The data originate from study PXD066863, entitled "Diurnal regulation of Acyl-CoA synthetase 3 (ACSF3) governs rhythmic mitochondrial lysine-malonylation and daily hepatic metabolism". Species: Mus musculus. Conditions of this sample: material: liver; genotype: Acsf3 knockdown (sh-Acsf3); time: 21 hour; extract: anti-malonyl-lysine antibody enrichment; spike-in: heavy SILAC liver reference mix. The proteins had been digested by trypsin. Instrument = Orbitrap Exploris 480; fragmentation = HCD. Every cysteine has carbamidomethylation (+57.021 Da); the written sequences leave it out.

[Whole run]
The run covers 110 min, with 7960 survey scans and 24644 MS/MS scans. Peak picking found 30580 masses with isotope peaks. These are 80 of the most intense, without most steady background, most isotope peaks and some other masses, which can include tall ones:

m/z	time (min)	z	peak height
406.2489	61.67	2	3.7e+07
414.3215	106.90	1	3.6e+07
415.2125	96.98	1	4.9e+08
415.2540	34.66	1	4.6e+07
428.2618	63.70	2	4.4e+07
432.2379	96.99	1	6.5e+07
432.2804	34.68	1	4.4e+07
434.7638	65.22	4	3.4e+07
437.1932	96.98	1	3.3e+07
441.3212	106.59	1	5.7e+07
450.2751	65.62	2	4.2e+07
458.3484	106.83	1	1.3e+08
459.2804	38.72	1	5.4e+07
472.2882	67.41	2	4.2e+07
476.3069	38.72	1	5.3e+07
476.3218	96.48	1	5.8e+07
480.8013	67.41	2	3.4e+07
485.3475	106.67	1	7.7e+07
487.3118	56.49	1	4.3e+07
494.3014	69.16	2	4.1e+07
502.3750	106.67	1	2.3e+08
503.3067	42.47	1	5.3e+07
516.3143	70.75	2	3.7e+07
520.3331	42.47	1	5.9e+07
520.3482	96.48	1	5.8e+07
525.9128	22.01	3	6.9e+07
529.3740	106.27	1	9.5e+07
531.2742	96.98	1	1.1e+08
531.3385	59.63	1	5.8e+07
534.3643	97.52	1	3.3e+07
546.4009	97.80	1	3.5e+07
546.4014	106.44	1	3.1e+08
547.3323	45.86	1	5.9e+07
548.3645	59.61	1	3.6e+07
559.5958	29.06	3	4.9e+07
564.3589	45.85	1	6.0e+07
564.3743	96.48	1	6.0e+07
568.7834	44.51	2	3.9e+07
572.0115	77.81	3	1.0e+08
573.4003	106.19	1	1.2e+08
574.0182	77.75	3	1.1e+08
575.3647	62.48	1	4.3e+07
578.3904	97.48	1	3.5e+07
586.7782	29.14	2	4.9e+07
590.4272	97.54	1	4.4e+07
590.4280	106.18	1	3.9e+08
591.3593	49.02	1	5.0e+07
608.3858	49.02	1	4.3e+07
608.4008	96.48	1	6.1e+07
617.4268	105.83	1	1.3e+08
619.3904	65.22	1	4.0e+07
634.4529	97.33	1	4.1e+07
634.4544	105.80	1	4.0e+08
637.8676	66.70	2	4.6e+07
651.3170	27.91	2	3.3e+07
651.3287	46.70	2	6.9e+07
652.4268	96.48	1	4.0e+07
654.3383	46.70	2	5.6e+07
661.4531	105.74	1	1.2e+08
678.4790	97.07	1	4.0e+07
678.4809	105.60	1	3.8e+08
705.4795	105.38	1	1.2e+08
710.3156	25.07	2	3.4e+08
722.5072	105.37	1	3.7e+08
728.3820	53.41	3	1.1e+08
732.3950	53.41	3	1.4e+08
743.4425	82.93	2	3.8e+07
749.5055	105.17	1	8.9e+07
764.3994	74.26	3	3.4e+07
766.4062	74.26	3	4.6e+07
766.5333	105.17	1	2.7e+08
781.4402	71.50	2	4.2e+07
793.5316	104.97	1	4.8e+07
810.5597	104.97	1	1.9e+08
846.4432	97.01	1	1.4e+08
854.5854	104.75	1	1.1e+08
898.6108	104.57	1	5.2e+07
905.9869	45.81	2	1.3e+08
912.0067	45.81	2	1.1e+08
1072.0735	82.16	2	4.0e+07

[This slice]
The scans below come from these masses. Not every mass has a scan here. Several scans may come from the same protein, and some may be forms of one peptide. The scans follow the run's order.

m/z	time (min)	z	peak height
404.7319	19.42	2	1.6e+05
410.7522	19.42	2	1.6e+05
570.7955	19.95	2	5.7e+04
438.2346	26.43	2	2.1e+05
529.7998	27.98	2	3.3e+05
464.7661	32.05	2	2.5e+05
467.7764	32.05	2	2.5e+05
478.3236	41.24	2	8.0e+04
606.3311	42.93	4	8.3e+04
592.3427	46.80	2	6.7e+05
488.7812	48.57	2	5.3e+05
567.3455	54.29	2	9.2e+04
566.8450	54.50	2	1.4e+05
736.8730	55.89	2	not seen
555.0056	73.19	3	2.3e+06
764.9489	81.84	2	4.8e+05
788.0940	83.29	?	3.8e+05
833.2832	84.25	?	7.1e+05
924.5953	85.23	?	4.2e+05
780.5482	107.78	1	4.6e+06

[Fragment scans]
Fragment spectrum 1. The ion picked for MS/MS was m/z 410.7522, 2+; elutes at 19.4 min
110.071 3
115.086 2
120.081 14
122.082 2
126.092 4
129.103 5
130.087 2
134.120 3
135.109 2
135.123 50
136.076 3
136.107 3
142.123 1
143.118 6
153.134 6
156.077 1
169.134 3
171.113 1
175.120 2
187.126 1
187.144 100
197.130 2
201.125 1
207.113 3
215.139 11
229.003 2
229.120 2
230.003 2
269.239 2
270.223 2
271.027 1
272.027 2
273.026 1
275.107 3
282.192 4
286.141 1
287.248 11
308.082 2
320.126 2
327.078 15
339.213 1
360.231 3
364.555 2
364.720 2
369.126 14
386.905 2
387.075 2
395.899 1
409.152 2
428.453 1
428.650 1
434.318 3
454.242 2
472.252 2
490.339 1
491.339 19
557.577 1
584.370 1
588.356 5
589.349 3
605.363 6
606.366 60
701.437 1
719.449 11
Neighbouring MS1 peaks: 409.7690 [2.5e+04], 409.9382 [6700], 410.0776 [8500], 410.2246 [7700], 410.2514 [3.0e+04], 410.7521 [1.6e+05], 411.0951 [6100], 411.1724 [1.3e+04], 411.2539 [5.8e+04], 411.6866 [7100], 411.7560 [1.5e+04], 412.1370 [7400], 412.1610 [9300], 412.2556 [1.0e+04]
Assigned peaks: a2 (187.14), y5 (606.37), y1-H2O (135.12), y4 (491.34), immonium F (120.08), y6 (719.45), y2 (287.25), b2 (215.14), y1 (153.13), y5-H2O (588.36), internal-FK(+6.02) (282.19), y1-NH3 (136.11), y6++ (360.23), y3 (434.32), y2-H2O (269.24), internal-DGF (320.13), internal-DGFK(+6.02) (454.24), internal-LD (229.12), b2-H2O (197.13), y2-NH3 (270.22), internal-LDG (286.14), internal-GFK(+6.02) (339.21), internal-LD-CO (201.13), y6-H2O (701.44)
Ranking:
#1 TLDGFK(+6.02)K(+6.02), probability 99%
From: Protein disulfide-isomerase (P4hb, P09103)

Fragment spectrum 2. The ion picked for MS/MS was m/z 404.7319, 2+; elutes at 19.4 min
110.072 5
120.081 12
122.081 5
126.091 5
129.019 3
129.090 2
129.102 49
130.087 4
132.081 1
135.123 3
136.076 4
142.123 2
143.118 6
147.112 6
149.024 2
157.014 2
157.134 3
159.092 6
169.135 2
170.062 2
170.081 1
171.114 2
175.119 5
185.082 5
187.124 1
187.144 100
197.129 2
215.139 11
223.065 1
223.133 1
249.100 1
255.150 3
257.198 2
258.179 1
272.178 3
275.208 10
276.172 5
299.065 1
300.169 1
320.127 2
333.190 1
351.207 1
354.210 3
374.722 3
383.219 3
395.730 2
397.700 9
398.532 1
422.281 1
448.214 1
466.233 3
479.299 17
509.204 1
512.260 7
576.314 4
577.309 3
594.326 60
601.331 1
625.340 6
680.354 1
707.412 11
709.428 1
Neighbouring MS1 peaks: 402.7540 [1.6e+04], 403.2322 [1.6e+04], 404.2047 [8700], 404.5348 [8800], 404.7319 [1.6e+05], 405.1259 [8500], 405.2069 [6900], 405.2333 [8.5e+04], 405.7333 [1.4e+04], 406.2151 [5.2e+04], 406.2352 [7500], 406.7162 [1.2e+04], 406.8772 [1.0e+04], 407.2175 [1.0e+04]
Against scan 1, this peptide measures about 12.04 Da lighter. Recurring here: that scan's b2. Moved by the same mass: scan 1's y2 to 275.21, y3 to 422.28, y4 to 479.30, y5 to 594.33, y6 to 707.41.
Assigned peaks: a2 (187.14), y5 (594.33), y1-H2O (129.10), y4 (479.30), immonium F (120.08), b2 (215.14), y6 (707.41), y2 (275.21), y1 (147.11), internal-FK (276.17), y5-H2O (576.31), y1-NH3 (130.09), y5-NH3 (577.31), y6++ (354.21), internal-DGF (320.13), y2-H2O (257.20), b2-H2O (197.13), p-H2O++ (395.73), y3 (422.28), y2-NH3 (258.18)
Ranking:
#1 TLDGFKK, probability 99%
From: Protein disulfide-isomerase (P4hb, P09103)

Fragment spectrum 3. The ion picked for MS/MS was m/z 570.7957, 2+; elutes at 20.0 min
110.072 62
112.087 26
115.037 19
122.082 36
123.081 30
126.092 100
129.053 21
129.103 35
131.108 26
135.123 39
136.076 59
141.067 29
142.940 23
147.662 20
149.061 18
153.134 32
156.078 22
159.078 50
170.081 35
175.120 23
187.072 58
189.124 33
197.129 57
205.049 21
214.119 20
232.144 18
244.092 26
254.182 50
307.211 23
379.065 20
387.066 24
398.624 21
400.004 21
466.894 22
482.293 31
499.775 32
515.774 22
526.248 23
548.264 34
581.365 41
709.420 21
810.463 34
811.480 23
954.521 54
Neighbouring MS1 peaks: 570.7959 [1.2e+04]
Assigned peaks: b2 (187.07), y9 (954.52), y2 (254.18), a2 (159.08), y5 (581.37), y1-H2O (135.12), y7 (810.46), y1 (153.13), y4 (482.29), b3 (244.09), y6 (709.42)
Ranking:
#1 ADGSTQVIDTK(+6.02), probability 99%
From: Dihydrolipoyl dehydrogenase, mitochondrial (Dld, O08749)

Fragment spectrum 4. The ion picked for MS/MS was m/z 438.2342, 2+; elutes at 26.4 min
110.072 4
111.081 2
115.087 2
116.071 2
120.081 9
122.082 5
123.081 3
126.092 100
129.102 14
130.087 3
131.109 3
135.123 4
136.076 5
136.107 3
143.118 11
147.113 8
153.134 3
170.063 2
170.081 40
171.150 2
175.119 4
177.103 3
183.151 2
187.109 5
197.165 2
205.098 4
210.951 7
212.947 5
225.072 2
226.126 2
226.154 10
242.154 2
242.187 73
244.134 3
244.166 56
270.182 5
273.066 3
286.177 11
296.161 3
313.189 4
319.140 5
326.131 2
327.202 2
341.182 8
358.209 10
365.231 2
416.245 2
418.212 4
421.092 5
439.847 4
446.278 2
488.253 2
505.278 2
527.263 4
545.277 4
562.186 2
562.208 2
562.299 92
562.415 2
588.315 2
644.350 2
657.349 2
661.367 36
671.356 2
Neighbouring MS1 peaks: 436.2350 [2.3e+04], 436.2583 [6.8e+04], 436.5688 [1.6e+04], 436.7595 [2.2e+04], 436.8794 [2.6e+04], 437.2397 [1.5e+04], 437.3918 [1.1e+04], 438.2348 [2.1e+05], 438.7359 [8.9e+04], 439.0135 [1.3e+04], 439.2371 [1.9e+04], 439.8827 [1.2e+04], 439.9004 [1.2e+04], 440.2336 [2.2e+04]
Assigned peaks: y5 (562.30), y2 (244.17), y6 (661.37), y1-H2O (129.10), a2 (286.18), y2-H2O (226.15), y3 (358.21), immonium F (120.08), y3-NH3 (341.18), y1 (147.11), internal-GFN (319.14), a1 (187.11), internal-GF (205.10), internal-VGFN (418.21), y5-NH3 (545.28), b2-H2O (296.16), y1-NH3 (130.09), internal-GF-CO (177.10), y4 (505.28), y4-NH3 (488.25)
Ranking:
#1 K(+86.00)VGFNPK, probability 99%
From: Eukaryotic peptide chain release factor GTP-binding subunit ERF3A (Gspt1, Q8R050)

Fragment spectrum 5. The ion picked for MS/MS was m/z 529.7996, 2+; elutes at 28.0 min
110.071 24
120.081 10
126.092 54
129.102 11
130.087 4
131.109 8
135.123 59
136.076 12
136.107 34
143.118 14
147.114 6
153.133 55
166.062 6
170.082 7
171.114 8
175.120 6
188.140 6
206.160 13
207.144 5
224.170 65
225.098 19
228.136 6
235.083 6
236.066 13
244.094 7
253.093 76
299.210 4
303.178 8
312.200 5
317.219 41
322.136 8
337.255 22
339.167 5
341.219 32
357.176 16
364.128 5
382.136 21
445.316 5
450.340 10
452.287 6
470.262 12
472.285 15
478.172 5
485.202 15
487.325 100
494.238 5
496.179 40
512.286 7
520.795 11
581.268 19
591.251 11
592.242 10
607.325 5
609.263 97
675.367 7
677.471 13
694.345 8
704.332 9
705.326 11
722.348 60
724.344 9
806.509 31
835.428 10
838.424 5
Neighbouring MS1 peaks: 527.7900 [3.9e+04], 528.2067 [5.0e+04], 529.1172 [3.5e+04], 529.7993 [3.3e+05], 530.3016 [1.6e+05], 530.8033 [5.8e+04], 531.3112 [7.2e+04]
Assigned peaks: b5 (609.26), b2 (253.09), y2 (224.17), b6 (722.35), y1-H2O (135.12), y1 (153.13), b4 (496.18), y1-NH3 (136.11), internal-NII (341.22), y7 (806.51), immonium H (110.07), y3 (337.26), b3 (382.14), a2 (225.10), a5 (581.27), internal-ENI (357.18), y8++ (472.29), y6 (677.47), y2-H2O (206.16), internal-ENII (470.26), b5-H2O (591.25), b6-NH3 (705.33), p-H2O++ (520.80), b7 (835.43), y4 (450.34), b5-NH3 (592.24), b6-H2O (704.33), internal-EN (244.09), b2-H2O (235.08), internal-NI (228.14), b4-H2O (478.17), y2-NH3 (207.14), internal-ENI-H2O (339.17), internal-HENI (494.24), b3-H2O (364.13)
Ranking:
#1 DHENIIIAK(+6.02), probability 99%
From: Protein disulfide-isomerase (P4hb, P09103)

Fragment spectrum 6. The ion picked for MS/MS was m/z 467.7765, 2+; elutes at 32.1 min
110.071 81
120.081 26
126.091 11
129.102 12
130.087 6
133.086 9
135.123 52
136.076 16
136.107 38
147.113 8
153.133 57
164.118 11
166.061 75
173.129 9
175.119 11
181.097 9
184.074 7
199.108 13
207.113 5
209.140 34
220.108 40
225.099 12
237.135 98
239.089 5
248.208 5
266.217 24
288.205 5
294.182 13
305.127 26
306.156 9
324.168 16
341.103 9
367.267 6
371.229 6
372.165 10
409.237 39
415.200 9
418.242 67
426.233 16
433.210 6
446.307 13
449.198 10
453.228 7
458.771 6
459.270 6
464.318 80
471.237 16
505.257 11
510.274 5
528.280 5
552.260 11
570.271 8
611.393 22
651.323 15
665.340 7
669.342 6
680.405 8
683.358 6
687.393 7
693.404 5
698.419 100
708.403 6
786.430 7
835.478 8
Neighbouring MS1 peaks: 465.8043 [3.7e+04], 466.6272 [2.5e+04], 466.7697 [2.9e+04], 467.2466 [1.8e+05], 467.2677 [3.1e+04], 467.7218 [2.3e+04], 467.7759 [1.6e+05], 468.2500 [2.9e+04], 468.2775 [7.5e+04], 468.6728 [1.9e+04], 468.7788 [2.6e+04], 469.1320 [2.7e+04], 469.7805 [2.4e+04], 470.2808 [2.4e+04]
Assigned peaks: y6 (698.42), b2 (237.14), immonium H (110.07), y4 (464.32), y7++ (418.24), y1 (153.13), y1-H2O (135.12), y7-H2O++ (409.24), y1-NH3 (136.11), a2 (209.14), immonium F (120.08), y2 (266.22), y5 (611.39), b4 (471.24), b3 (324.17), b6-H2O (651.32), internal-PT (199.11), y4-H2O (446.31), internal-HS (225.10), internal-HSF (372.17), b3-H2O (306.16), internal-PT-H2O (181.10), y7 (835.48), y6-H2O (680.41), b4-H2O (453.23), y3 (367.27), internal-SFPT (433.21), p-NH3++ (459.27), b6 (669.34), p-H2O++ (458.77), y2-H2O (248.21)
Ranking:
#1 VHSFPTLK(+6.02), probability 99%
From: Protein disulfide-isomerase (P4hb, P09103)

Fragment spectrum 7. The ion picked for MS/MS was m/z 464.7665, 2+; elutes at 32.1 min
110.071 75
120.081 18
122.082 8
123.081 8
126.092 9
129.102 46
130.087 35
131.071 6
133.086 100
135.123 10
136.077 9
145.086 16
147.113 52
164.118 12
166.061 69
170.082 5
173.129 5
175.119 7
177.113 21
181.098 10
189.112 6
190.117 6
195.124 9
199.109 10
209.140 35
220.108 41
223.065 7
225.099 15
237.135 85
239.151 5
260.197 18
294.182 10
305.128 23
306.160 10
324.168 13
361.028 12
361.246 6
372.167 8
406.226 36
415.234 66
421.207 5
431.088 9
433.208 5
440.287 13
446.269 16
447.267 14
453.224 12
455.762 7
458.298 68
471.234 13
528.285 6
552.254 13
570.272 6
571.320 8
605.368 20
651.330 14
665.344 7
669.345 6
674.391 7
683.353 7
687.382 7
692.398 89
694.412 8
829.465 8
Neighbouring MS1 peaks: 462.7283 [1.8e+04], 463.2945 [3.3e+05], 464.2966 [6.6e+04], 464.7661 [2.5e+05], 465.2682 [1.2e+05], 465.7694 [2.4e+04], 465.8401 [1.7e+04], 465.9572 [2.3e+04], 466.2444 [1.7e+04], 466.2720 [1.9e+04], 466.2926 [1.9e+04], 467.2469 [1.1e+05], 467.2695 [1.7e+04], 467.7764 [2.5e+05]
Compared with scan 6, this peptide measures about 6.02 Da lighter. The peaks in common include scan 6's b2, b3, b4 and b6. Moved by the same mass: that scan's y1 to 147.11, y2 to 260.20, y3 to 361.25, y4 to 458.30, y5 to 605.37.
Assigned peaks: y6 (692.40), b2 (237.14), immonium H (110.07), y4 (458.30), y7++ (415.23), y1 (147.11), y1-H2O (129.10), y7-H2O++ (406.23), y1-NH3 (130.09), a2 (209.14), y5 (605.37), y2 (260.20), immonium F (120.08), internal-HS (225.10), b6-H2O (651.33), y4-H2O (440.29), b3 (324.17), b4 (471.23), b4-H2O (453.22), b3-H2O (306.16), y5-H2O++ (294.18), internal-PT-H2O (181.10), internal-PT (199.11), internal-HSF (372.17), y7 (829.47), y6-H2O (674.39), p-H2O++ (455.76), b6 (669.35), y3 (361.25), internal-SFPT (433.21)
Ranking:
#1 VHSFPTLK, probability 99%
From: Protein disulfide-isomerase (P4hb, P09103)

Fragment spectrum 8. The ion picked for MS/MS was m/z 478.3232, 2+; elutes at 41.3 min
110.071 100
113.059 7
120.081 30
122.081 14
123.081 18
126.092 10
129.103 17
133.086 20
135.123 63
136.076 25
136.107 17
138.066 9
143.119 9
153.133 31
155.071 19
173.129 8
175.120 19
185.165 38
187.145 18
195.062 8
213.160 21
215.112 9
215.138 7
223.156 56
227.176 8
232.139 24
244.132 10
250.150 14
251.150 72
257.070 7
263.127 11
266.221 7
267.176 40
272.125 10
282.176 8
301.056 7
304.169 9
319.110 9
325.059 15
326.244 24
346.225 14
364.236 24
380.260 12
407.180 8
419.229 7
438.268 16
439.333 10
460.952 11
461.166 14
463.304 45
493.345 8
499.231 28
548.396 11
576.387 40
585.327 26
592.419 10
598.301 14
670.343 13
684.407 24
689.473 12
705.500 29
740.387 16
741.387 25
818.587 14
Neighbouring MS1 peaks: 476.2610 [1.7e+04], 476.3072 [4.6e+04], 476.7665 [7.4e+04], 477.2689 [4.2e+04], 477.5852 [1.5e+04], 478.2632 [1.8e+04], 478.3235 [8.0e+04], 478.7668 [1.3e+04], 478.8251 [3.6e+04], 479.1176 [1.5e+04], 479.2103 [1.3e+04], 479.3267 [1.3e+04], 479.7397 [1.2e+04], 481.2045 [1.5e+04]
Assigned peaks: immonium H (110.07), b2 (251.15), y1-H2O (135.12), a2 (223.16), b4 (463.30), y2 (267.18), b5 (576.39), internal-IV-CO (185.17), y1 (153.13), y6 (705.50), b3 (364.24), internal-LIV (326.24), internal-IV (213.16), y1-NH3 (136.11), y2-NH3 (250.15), y7 (818.59), b3-H2O (346.23), b6 (689.47), y3 (380.26), a5 (548.40), y5 (592.42), y4 (493.35), internal-LI (227.18)
Ranking:
#1 HLIVLINK(+6.02), probability 99%
From: Eukaryotic peptide chain release factor GTP-binding subunit ERF3A (Gspt1, Q8R050)

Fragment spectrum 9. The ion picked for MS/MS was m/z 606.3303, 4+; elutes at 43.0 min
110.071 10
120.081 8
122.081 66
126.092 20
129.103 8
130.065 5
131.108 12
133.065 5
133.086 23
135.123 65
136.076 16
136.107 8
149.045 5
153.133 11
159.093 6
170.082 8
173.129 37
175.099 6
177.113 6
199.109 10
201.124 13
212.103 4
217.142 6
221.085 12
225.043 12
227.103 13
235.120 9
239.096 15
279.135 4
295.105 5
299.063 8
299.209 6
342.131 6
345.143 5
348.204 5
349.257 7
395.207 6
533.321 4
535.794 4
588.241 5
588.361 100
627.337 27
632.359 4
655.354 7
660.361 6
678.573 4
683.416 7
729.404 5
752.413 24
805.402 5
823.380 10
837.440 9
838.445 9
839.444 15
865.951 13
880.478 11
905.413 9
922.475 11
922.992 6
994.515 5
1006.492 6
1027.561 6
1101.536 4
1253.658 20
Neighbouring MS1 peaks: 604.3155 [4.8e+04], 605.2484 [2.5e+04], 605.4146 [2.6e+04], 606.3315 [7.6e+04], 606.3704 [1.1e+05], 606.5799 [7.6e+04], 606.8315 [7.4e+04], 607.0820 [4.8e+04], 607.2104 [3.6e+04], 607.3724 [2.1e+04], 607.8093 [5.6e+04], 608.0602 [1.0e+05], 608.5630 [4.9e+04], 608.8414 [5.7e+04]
Assigned peaks: y1-H2O (135.12), y10++ (627.34), y10 (1253.66), y1 (153.13), immonium H (110.07), y1-NH3 (136.11), y3 (349.26), y8 (1027.56), immonium W (159.09), b9++ (535.79)
Ranking:
#1 IK(+6.02)PHLMSQEVPEDWDK(+6.02)QPVK(+6.02), probability 75%
From: Protein disulfide-isomerase (P4hb, P09103), if the peptide is right

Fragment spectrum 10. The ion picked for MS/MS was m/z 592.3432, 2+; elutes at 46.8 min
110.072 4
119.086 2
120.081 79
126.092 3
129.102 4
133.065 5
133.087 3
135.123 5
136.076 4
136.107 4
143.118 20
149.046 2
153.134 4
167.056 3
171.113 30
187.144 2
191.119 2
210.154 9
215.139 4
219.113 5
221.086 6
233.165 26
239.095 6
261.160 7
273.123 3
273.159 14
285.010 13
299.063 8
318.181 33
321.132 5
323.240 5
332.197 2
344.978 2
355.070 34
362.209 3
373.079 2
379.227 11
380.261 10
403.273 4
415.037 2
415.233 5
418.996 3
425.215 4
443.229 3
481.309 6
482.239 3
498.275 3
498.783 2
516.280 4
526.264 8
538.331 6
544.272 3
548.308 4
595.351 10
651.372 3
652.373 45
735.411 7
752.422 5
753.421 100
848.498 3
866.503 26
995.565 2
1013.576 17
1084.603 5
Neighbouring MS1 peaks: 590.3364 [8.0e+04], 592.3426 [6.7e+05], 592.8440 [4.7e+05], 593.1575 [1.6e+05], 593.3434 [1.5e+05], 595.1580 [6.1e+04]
Assigned peaks: y9 (753.42), immonium F (120.08), y8 (652.37), b3 (318.18), b2 (171.11), y10 (866.50), internal-FI-CO (233.17), a2 (143.12), y11 (1013.58), y7 (595.35), y4 (380.26), y2 (210.15), internal-FI (261.16), y9-H2O (735.41), y6 (538.33), y5 (481.31), internal-AF (219.11), y12 (1084.60), y1-H2O (135.12), y3 (323.24), internal-IT (215.14), y1 (153.13), y1-NH3 (136.11), y10-H2O (848.50), internal-FIT (362.21), y11-H2O (995.57), internal-AFI (332.20), internal-IT-CO (187.14), y11-NH3++ (498.78), internal-AF-CO (191.12)
Ranking:
#1 VAFITGGGTGLGK(+6.02), probability 99%
From: 2,4-dienoyl-CoA reductase [(3E)-enoyl-CoA-producing], mitochondrial (Decr1, Q9CQ62)

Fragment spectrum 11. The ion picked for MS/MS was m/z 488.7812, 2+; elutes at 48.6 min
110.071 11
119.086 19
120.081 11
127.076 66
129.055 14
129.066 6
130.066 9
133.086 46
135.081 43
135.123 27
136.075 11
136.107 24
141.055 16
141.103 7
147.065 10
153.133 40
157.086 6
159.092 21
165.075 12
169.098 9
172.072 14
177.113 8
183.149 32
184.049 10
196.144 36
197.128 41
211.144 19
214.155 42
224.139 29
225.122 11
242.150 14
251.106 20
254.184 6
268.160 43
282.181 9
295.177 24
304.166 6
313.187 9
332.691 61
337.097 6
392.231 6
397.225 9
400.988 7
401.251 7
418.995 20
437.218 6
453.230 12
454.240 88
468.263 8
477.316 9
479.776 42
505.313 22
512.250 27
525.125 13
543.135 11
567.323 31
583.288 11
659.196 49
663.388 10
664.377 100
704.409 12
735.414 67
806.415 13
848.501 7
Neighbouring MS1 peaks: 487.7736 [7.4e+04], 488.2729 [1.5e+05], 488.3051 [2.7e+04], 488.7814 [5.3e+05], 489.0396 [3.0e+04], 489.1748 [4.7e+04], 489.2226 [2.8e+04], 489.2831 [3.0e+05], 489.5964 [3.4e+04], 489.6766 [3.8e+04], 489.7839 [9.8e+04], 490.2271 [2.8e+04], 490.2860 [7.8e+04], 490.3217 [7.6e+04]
Assigned peaks: y5 (664.38), y3 (454.24), y6 (735.41), y5++ (332.69), y2 (268.16), a2 (214.16), p-H2O++ (479.78), y1 (153.13), internal-PI-CO (183.15), y4 (567.32), b2-H2O (224.14), internal-PIWD (512.25), y1-H2O (135.12), y1-NH3 (136.11), b3-H2O (295.18), b5-H2O (505.31), immonium W (159.09), internal-PI (211.14), b2 (242.15), b7-H2O (806.42), b2-NH3 (225.12), b3 (313.19), internal-PIW (397.23), internal-AP (169.10), internal-LAP (282.18), internal-APIW (468.26), internal-AP-CO (141.10), y7 (848.50), y3-NH3 (437.22), b4-H2O (392.23)
Ranking:
#1 QLAPIWDK(+6.02), probability 99%
From: Protein disulfide-isomerase (P4hb, P09103)

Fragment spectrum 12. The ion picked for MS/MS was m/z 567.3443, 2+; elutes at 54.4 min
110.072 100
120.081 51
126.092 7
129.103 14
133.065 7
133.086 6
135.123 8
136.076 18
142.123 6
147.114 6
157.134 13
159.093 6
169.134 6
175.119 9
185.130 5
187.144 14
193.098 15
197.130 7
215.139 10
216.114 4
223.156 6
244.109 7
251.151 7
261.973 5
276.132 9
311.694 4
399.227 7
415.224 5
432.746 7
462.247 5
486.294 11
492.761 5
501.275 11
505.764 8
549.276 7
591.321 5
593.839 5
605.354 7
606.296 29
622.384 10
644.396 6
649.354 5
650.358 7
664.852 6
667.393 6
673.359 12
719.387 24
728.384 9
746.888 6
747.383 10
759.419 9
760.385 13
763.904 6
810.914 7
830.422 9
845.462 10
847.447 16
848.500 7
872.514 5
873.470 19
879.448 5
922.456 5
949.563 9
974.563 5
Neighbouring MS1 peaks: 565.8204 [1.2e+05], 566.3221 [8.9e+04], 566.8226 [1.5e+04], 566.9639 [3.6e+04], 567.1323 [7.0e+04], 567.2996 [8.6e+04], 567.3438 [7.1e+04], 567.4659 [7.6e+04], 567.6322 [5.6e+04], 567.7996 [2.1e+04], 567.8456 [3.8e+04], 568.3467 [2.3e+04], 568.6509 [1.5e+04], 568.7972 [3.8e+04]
Assigned peaks: no assignments
Ranking: no confident match

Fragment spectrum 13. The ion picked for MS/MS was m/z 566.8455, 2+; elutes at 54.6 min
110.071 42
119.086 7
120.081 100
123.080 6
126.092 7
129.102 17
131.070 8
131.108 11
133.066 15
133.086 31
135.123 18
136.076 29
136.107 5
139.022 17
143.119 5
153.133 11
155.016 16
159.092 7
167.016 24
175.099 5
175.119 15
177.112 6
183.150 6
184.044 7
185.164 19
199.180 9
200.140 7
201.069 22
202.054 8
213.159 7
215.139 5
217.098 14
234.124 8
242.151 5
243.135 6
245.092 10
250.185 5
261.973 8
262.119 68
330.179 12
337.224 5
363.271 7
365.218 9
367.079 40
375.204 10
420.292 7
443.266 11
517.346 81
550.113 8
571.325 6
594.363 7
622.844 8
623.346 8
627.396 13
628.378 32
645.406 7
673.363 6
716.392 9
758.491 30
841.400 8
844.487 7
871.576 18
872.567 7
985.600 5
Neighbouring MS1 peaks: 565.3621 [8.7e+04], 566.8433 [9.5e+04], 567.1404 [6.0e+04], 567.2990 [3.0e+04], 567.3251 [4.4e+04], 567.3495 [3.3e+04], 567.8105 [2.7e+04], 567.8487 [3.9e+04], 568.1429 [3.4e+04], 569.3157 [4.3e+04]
Assigned peaks: immonium F (120.08), y5 (517.35), b2 (262.12), y6-NH3 (628.38), y7 (758.49), y8 (871.58), y1-H2O (135.12), y1 (153.13), b3 (375.20), b2-NH3 (245.09), internal-PGPI (365.22), a2 (234.12), y4 (420.29), y3 (363.27), y6 (645.41), internal-IQ (242.15), y1-NH3 (136.11)
Ranking:
#1 FNIIQPGPIK(+6.02), probability 99%
From: 2,4-dienoyl-CoA reductase [(3E)-enoyl-CoA-producing], mitochondrial (Decr1, Q9CQ62)

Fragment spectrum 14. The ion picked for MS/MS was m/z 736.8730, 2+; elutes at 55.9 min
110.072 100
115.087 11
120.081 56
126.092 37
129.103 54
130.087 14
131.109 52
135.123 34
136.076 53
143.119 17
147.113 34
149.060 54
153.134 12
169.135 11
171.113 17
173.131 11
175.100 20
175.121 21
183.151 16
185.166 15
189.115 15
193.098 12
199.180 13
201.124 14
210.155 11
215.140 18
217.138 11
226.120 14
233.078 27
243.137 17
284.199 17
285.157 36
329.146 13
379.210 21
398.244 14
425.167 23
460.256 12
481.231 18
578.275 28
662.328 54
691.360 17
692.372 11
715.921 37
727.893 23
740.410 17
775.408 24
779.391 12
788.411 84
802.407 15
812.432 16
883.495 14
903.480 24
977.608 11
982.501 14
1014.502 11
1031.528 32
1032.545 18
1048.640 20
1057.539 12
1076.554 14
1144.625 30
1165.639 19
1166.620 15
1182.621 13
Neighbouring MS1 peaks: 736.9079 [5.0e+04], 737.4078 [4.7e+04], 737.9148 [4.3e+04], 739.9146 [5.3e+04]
Assigned peaks: immonium F (120.08), y6 (662.33), y9 (1031.53), y10 (1144.63), y8 (903.48), y7 (775.41), y1 (175.12), y3 (379.21), b9-H2O (1076.55), b2 (329.15), y9-NH3 (1014.50)
Ranking:
#1 NK(+86.00)LQQLPADFGR, probability 90%
From: Leucine-rich repeat-containing protein 59 (Lrrc59, Q922Q8)

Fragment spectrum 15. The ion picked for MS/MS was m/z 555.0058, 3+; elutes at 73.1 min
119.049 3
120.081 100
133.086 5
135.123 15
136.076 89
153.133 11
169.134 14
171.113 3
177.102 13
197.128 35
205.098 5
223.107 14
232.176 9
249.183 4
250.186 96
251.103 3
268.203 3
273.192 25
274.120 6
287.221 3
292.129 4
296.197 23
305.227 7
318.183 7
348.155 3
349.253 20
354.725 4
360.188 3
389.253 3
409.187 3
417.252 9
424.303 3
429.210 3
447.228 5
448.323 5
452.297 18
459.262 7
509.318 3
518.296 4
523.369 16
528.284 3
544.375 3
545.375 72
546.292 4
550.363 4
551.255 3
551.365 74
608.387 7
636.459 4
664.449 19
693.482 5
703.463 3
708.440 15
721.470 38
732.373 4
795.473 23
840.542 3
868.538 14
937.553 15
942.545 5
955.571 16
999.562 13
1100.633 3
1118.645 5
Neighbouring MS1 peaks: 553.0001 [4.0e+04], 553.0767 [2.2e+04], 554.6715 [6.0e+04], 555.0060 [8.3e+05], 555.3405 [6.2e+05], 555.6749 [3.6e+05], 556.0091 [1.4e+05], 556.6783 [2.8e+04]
Assigned peaks: immonium F (120.08), y2 (250.19), immonium Y (136.08), b5 (551.37), y5 (545.38), b7 (721.47), internal-PV (197.13), y5++ (273.19), internal-PVV (296.20), y7 (795.47), y3 (349.25), b6 (664.45), b4 (452.30), a5 (523.37), b9 (955.57), y1-H2O (135.12), b9-H2O (937.55), y6 (708.44), internal-PV-CO (169.13), internal-SY-CO (223.11), b8 (868.54), y9 (999.56), internal-GF-CO (177.10), y1 (153.13), internal-GIFV (417.25), y2-H2O (232.18), internal-YPVV (459.26), b3 (305.23), internal-GIF (318.18), internal-GFS-H2O (274.12), y4 (448.32), internal-SYPV (447.23), internal-GF (205.10), y8 (942.55), b10 (1118.65), y6++ (354.73), internal-GFS (292.13), a4 (424.30), b7-H2O (703.46), b10-H2O (1100.63), internal-SY (251.10), internal-SYP (348.16), b3-H2O (287.22), a8 (840.54), internal-GI (171.11)
Ranking:
#1 K(+6.02)GIFVIGFSYPVVPK(+6.02), probability 99%
From: 2-amino-3-ketobutyrate coenzyme A ligase, mitochondrial (Gcat, O88986)

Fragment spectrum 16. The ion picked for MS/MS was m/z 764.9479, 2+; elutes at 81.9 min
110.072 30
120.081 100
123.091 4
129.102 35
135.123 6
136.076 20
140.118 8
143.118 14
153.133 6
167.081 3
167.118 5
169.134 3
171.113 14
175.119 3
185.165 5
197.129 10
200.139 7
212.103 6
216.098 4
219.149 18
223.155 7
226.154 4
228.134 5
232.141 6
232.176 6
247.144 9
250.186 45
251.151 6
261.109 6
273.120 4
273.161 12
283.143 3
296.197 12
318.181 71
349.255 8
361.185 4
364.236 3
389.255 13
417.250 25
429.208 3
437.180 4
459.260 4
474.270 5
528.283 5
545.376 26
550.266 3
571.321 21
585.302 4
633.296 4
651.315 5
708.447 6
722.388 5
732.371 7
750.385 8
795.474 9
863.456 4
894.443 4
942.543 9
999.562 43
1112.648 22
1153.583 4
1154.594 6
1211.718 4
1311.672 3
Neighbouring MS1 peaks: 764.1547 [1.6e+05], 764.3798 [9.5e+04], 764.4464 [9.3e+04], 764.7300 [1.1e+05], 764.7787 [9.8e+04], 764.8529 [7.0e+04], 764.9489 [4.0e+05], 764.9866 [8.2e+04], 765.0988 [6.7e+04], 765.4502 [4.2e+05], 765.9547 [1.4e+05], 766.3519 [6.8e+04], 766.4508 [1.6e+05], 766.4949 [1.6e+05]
Against scan 15, this peptide measures about 134.11 Da lighter. The peaks in common include scan 15's y1, y2, y3, y5, y6, y7, y8 and y9. Moved by the same mass: scan 15's b3 to 171.11 (b2 here), b4 to 318.18 (b3 here), b5 to 417.25 (b4 here).
Assigned peaks: immonium F (120.08), b3 (318.18), y2 (250.19), y9 (999.56), y5 (545.38), b4 (417.25), y10 (1112.65), immonium Y (136.08), internal-FV-CO (219.15), b2 (171.11), a2 (143.12), a4 (389.26), internal-PVV (296.20), internal-PV (197.13), internal-FV (247.14), y8 (942.54), y7 (795.47), y3 (349.26), y1-H2O (135.12), y6 (708.45), y2-H2O (232.18), y1 (153.13), internal-YPVV (459.26), y11 (1211.72), internal-PV-CO (169.13)
Ranking:
#1 GIFVIGFSYPVVPK(+6.02), probability 99%
From: 2-amino-3-ketobutyrate coenzyme A ligase, mitochondrial (Gcat, O88986)

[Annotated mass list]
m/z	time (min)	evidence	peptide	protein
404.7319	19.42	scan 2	TLDGFKK	P4hb
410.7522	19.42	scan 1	TLDGFK(+6.02)K(+6.02)	P4hb
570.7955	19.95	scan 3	ADGSTQVIDTK(+6.02)	Dld
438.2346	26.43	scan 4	K(+86.00)VGFNPK	Gspt1
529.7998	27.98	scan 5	DHENIIIAK(+6.02)	P4hb
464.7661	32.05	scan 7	VHSFPTLK	P4hb
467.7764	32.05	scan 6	VHSFPTLK(+6.02)	P4hb
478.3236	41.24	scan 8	HLIVLINK(+6.02)	Gspt1
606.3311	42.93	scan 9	IK(+6.02)PHLMSQEVPEDWDK(+6.02)QPVK(+6.02) (uncertain)	P4hb, if the peptide is right
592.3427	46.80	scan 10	VAFITGGGTGLGK(+6.02)	Decr1
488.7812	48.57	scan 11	QLAPIWDK(+6.02)	P4hb
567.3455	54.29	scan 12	unassigned	-
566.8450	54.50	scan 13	FNIIQPGPIK(+6.02)	Decr1
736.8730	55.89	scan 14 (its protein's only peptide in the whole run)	NK(+86.00)LQQLPADFGR	Lrrc59 (rests on one peptide)
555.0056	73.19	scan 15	K(+6.02)GIFVIGFSYPVVPK(+6.02)	Gcat
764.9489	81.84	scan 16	GIFVIGFSYPVVPK(+6.02)	Gcat
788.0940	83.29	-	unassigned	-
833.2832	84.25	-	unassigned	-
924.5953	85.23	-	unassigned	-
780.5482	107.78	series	probably an ethoxylated polymer, one of a series with steps of C2H4O	-

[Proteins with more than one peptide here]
- Scans 1, 2, 5, 6, 7 and 11: 4 peptides of Protein disulfide-isomerase (P4hb, P09103). These scans cover residues 404-411, 418-426, 439-446 and 464-470 of its 509 residues. Scan 9 may belong here too.
- Scans 4 and 8: 2 peptides of Eukaryotic peptide chain release factor GTP-binding subunit ERF3A (Gspt1, Q8R050). These scans cover residues 351-358 and 384-390 of its 636 residues.
- Scans 10 and 13: 2 peptides of 2,4-dienoyl-CoA reductase [(3E)-enoyl-CoA-producing], mitochondrial (Decr1, Q9CQ62). These scans cover residues 61-73 and 235-244 of its 335 residues.
- Scans 15 and 16: 2 peptides of 2-amino-3-ketobutyrate coenzyme A ligase, mitochondrial (Gcat, O88986). These scans cover residues 366-380 of its 416 residues.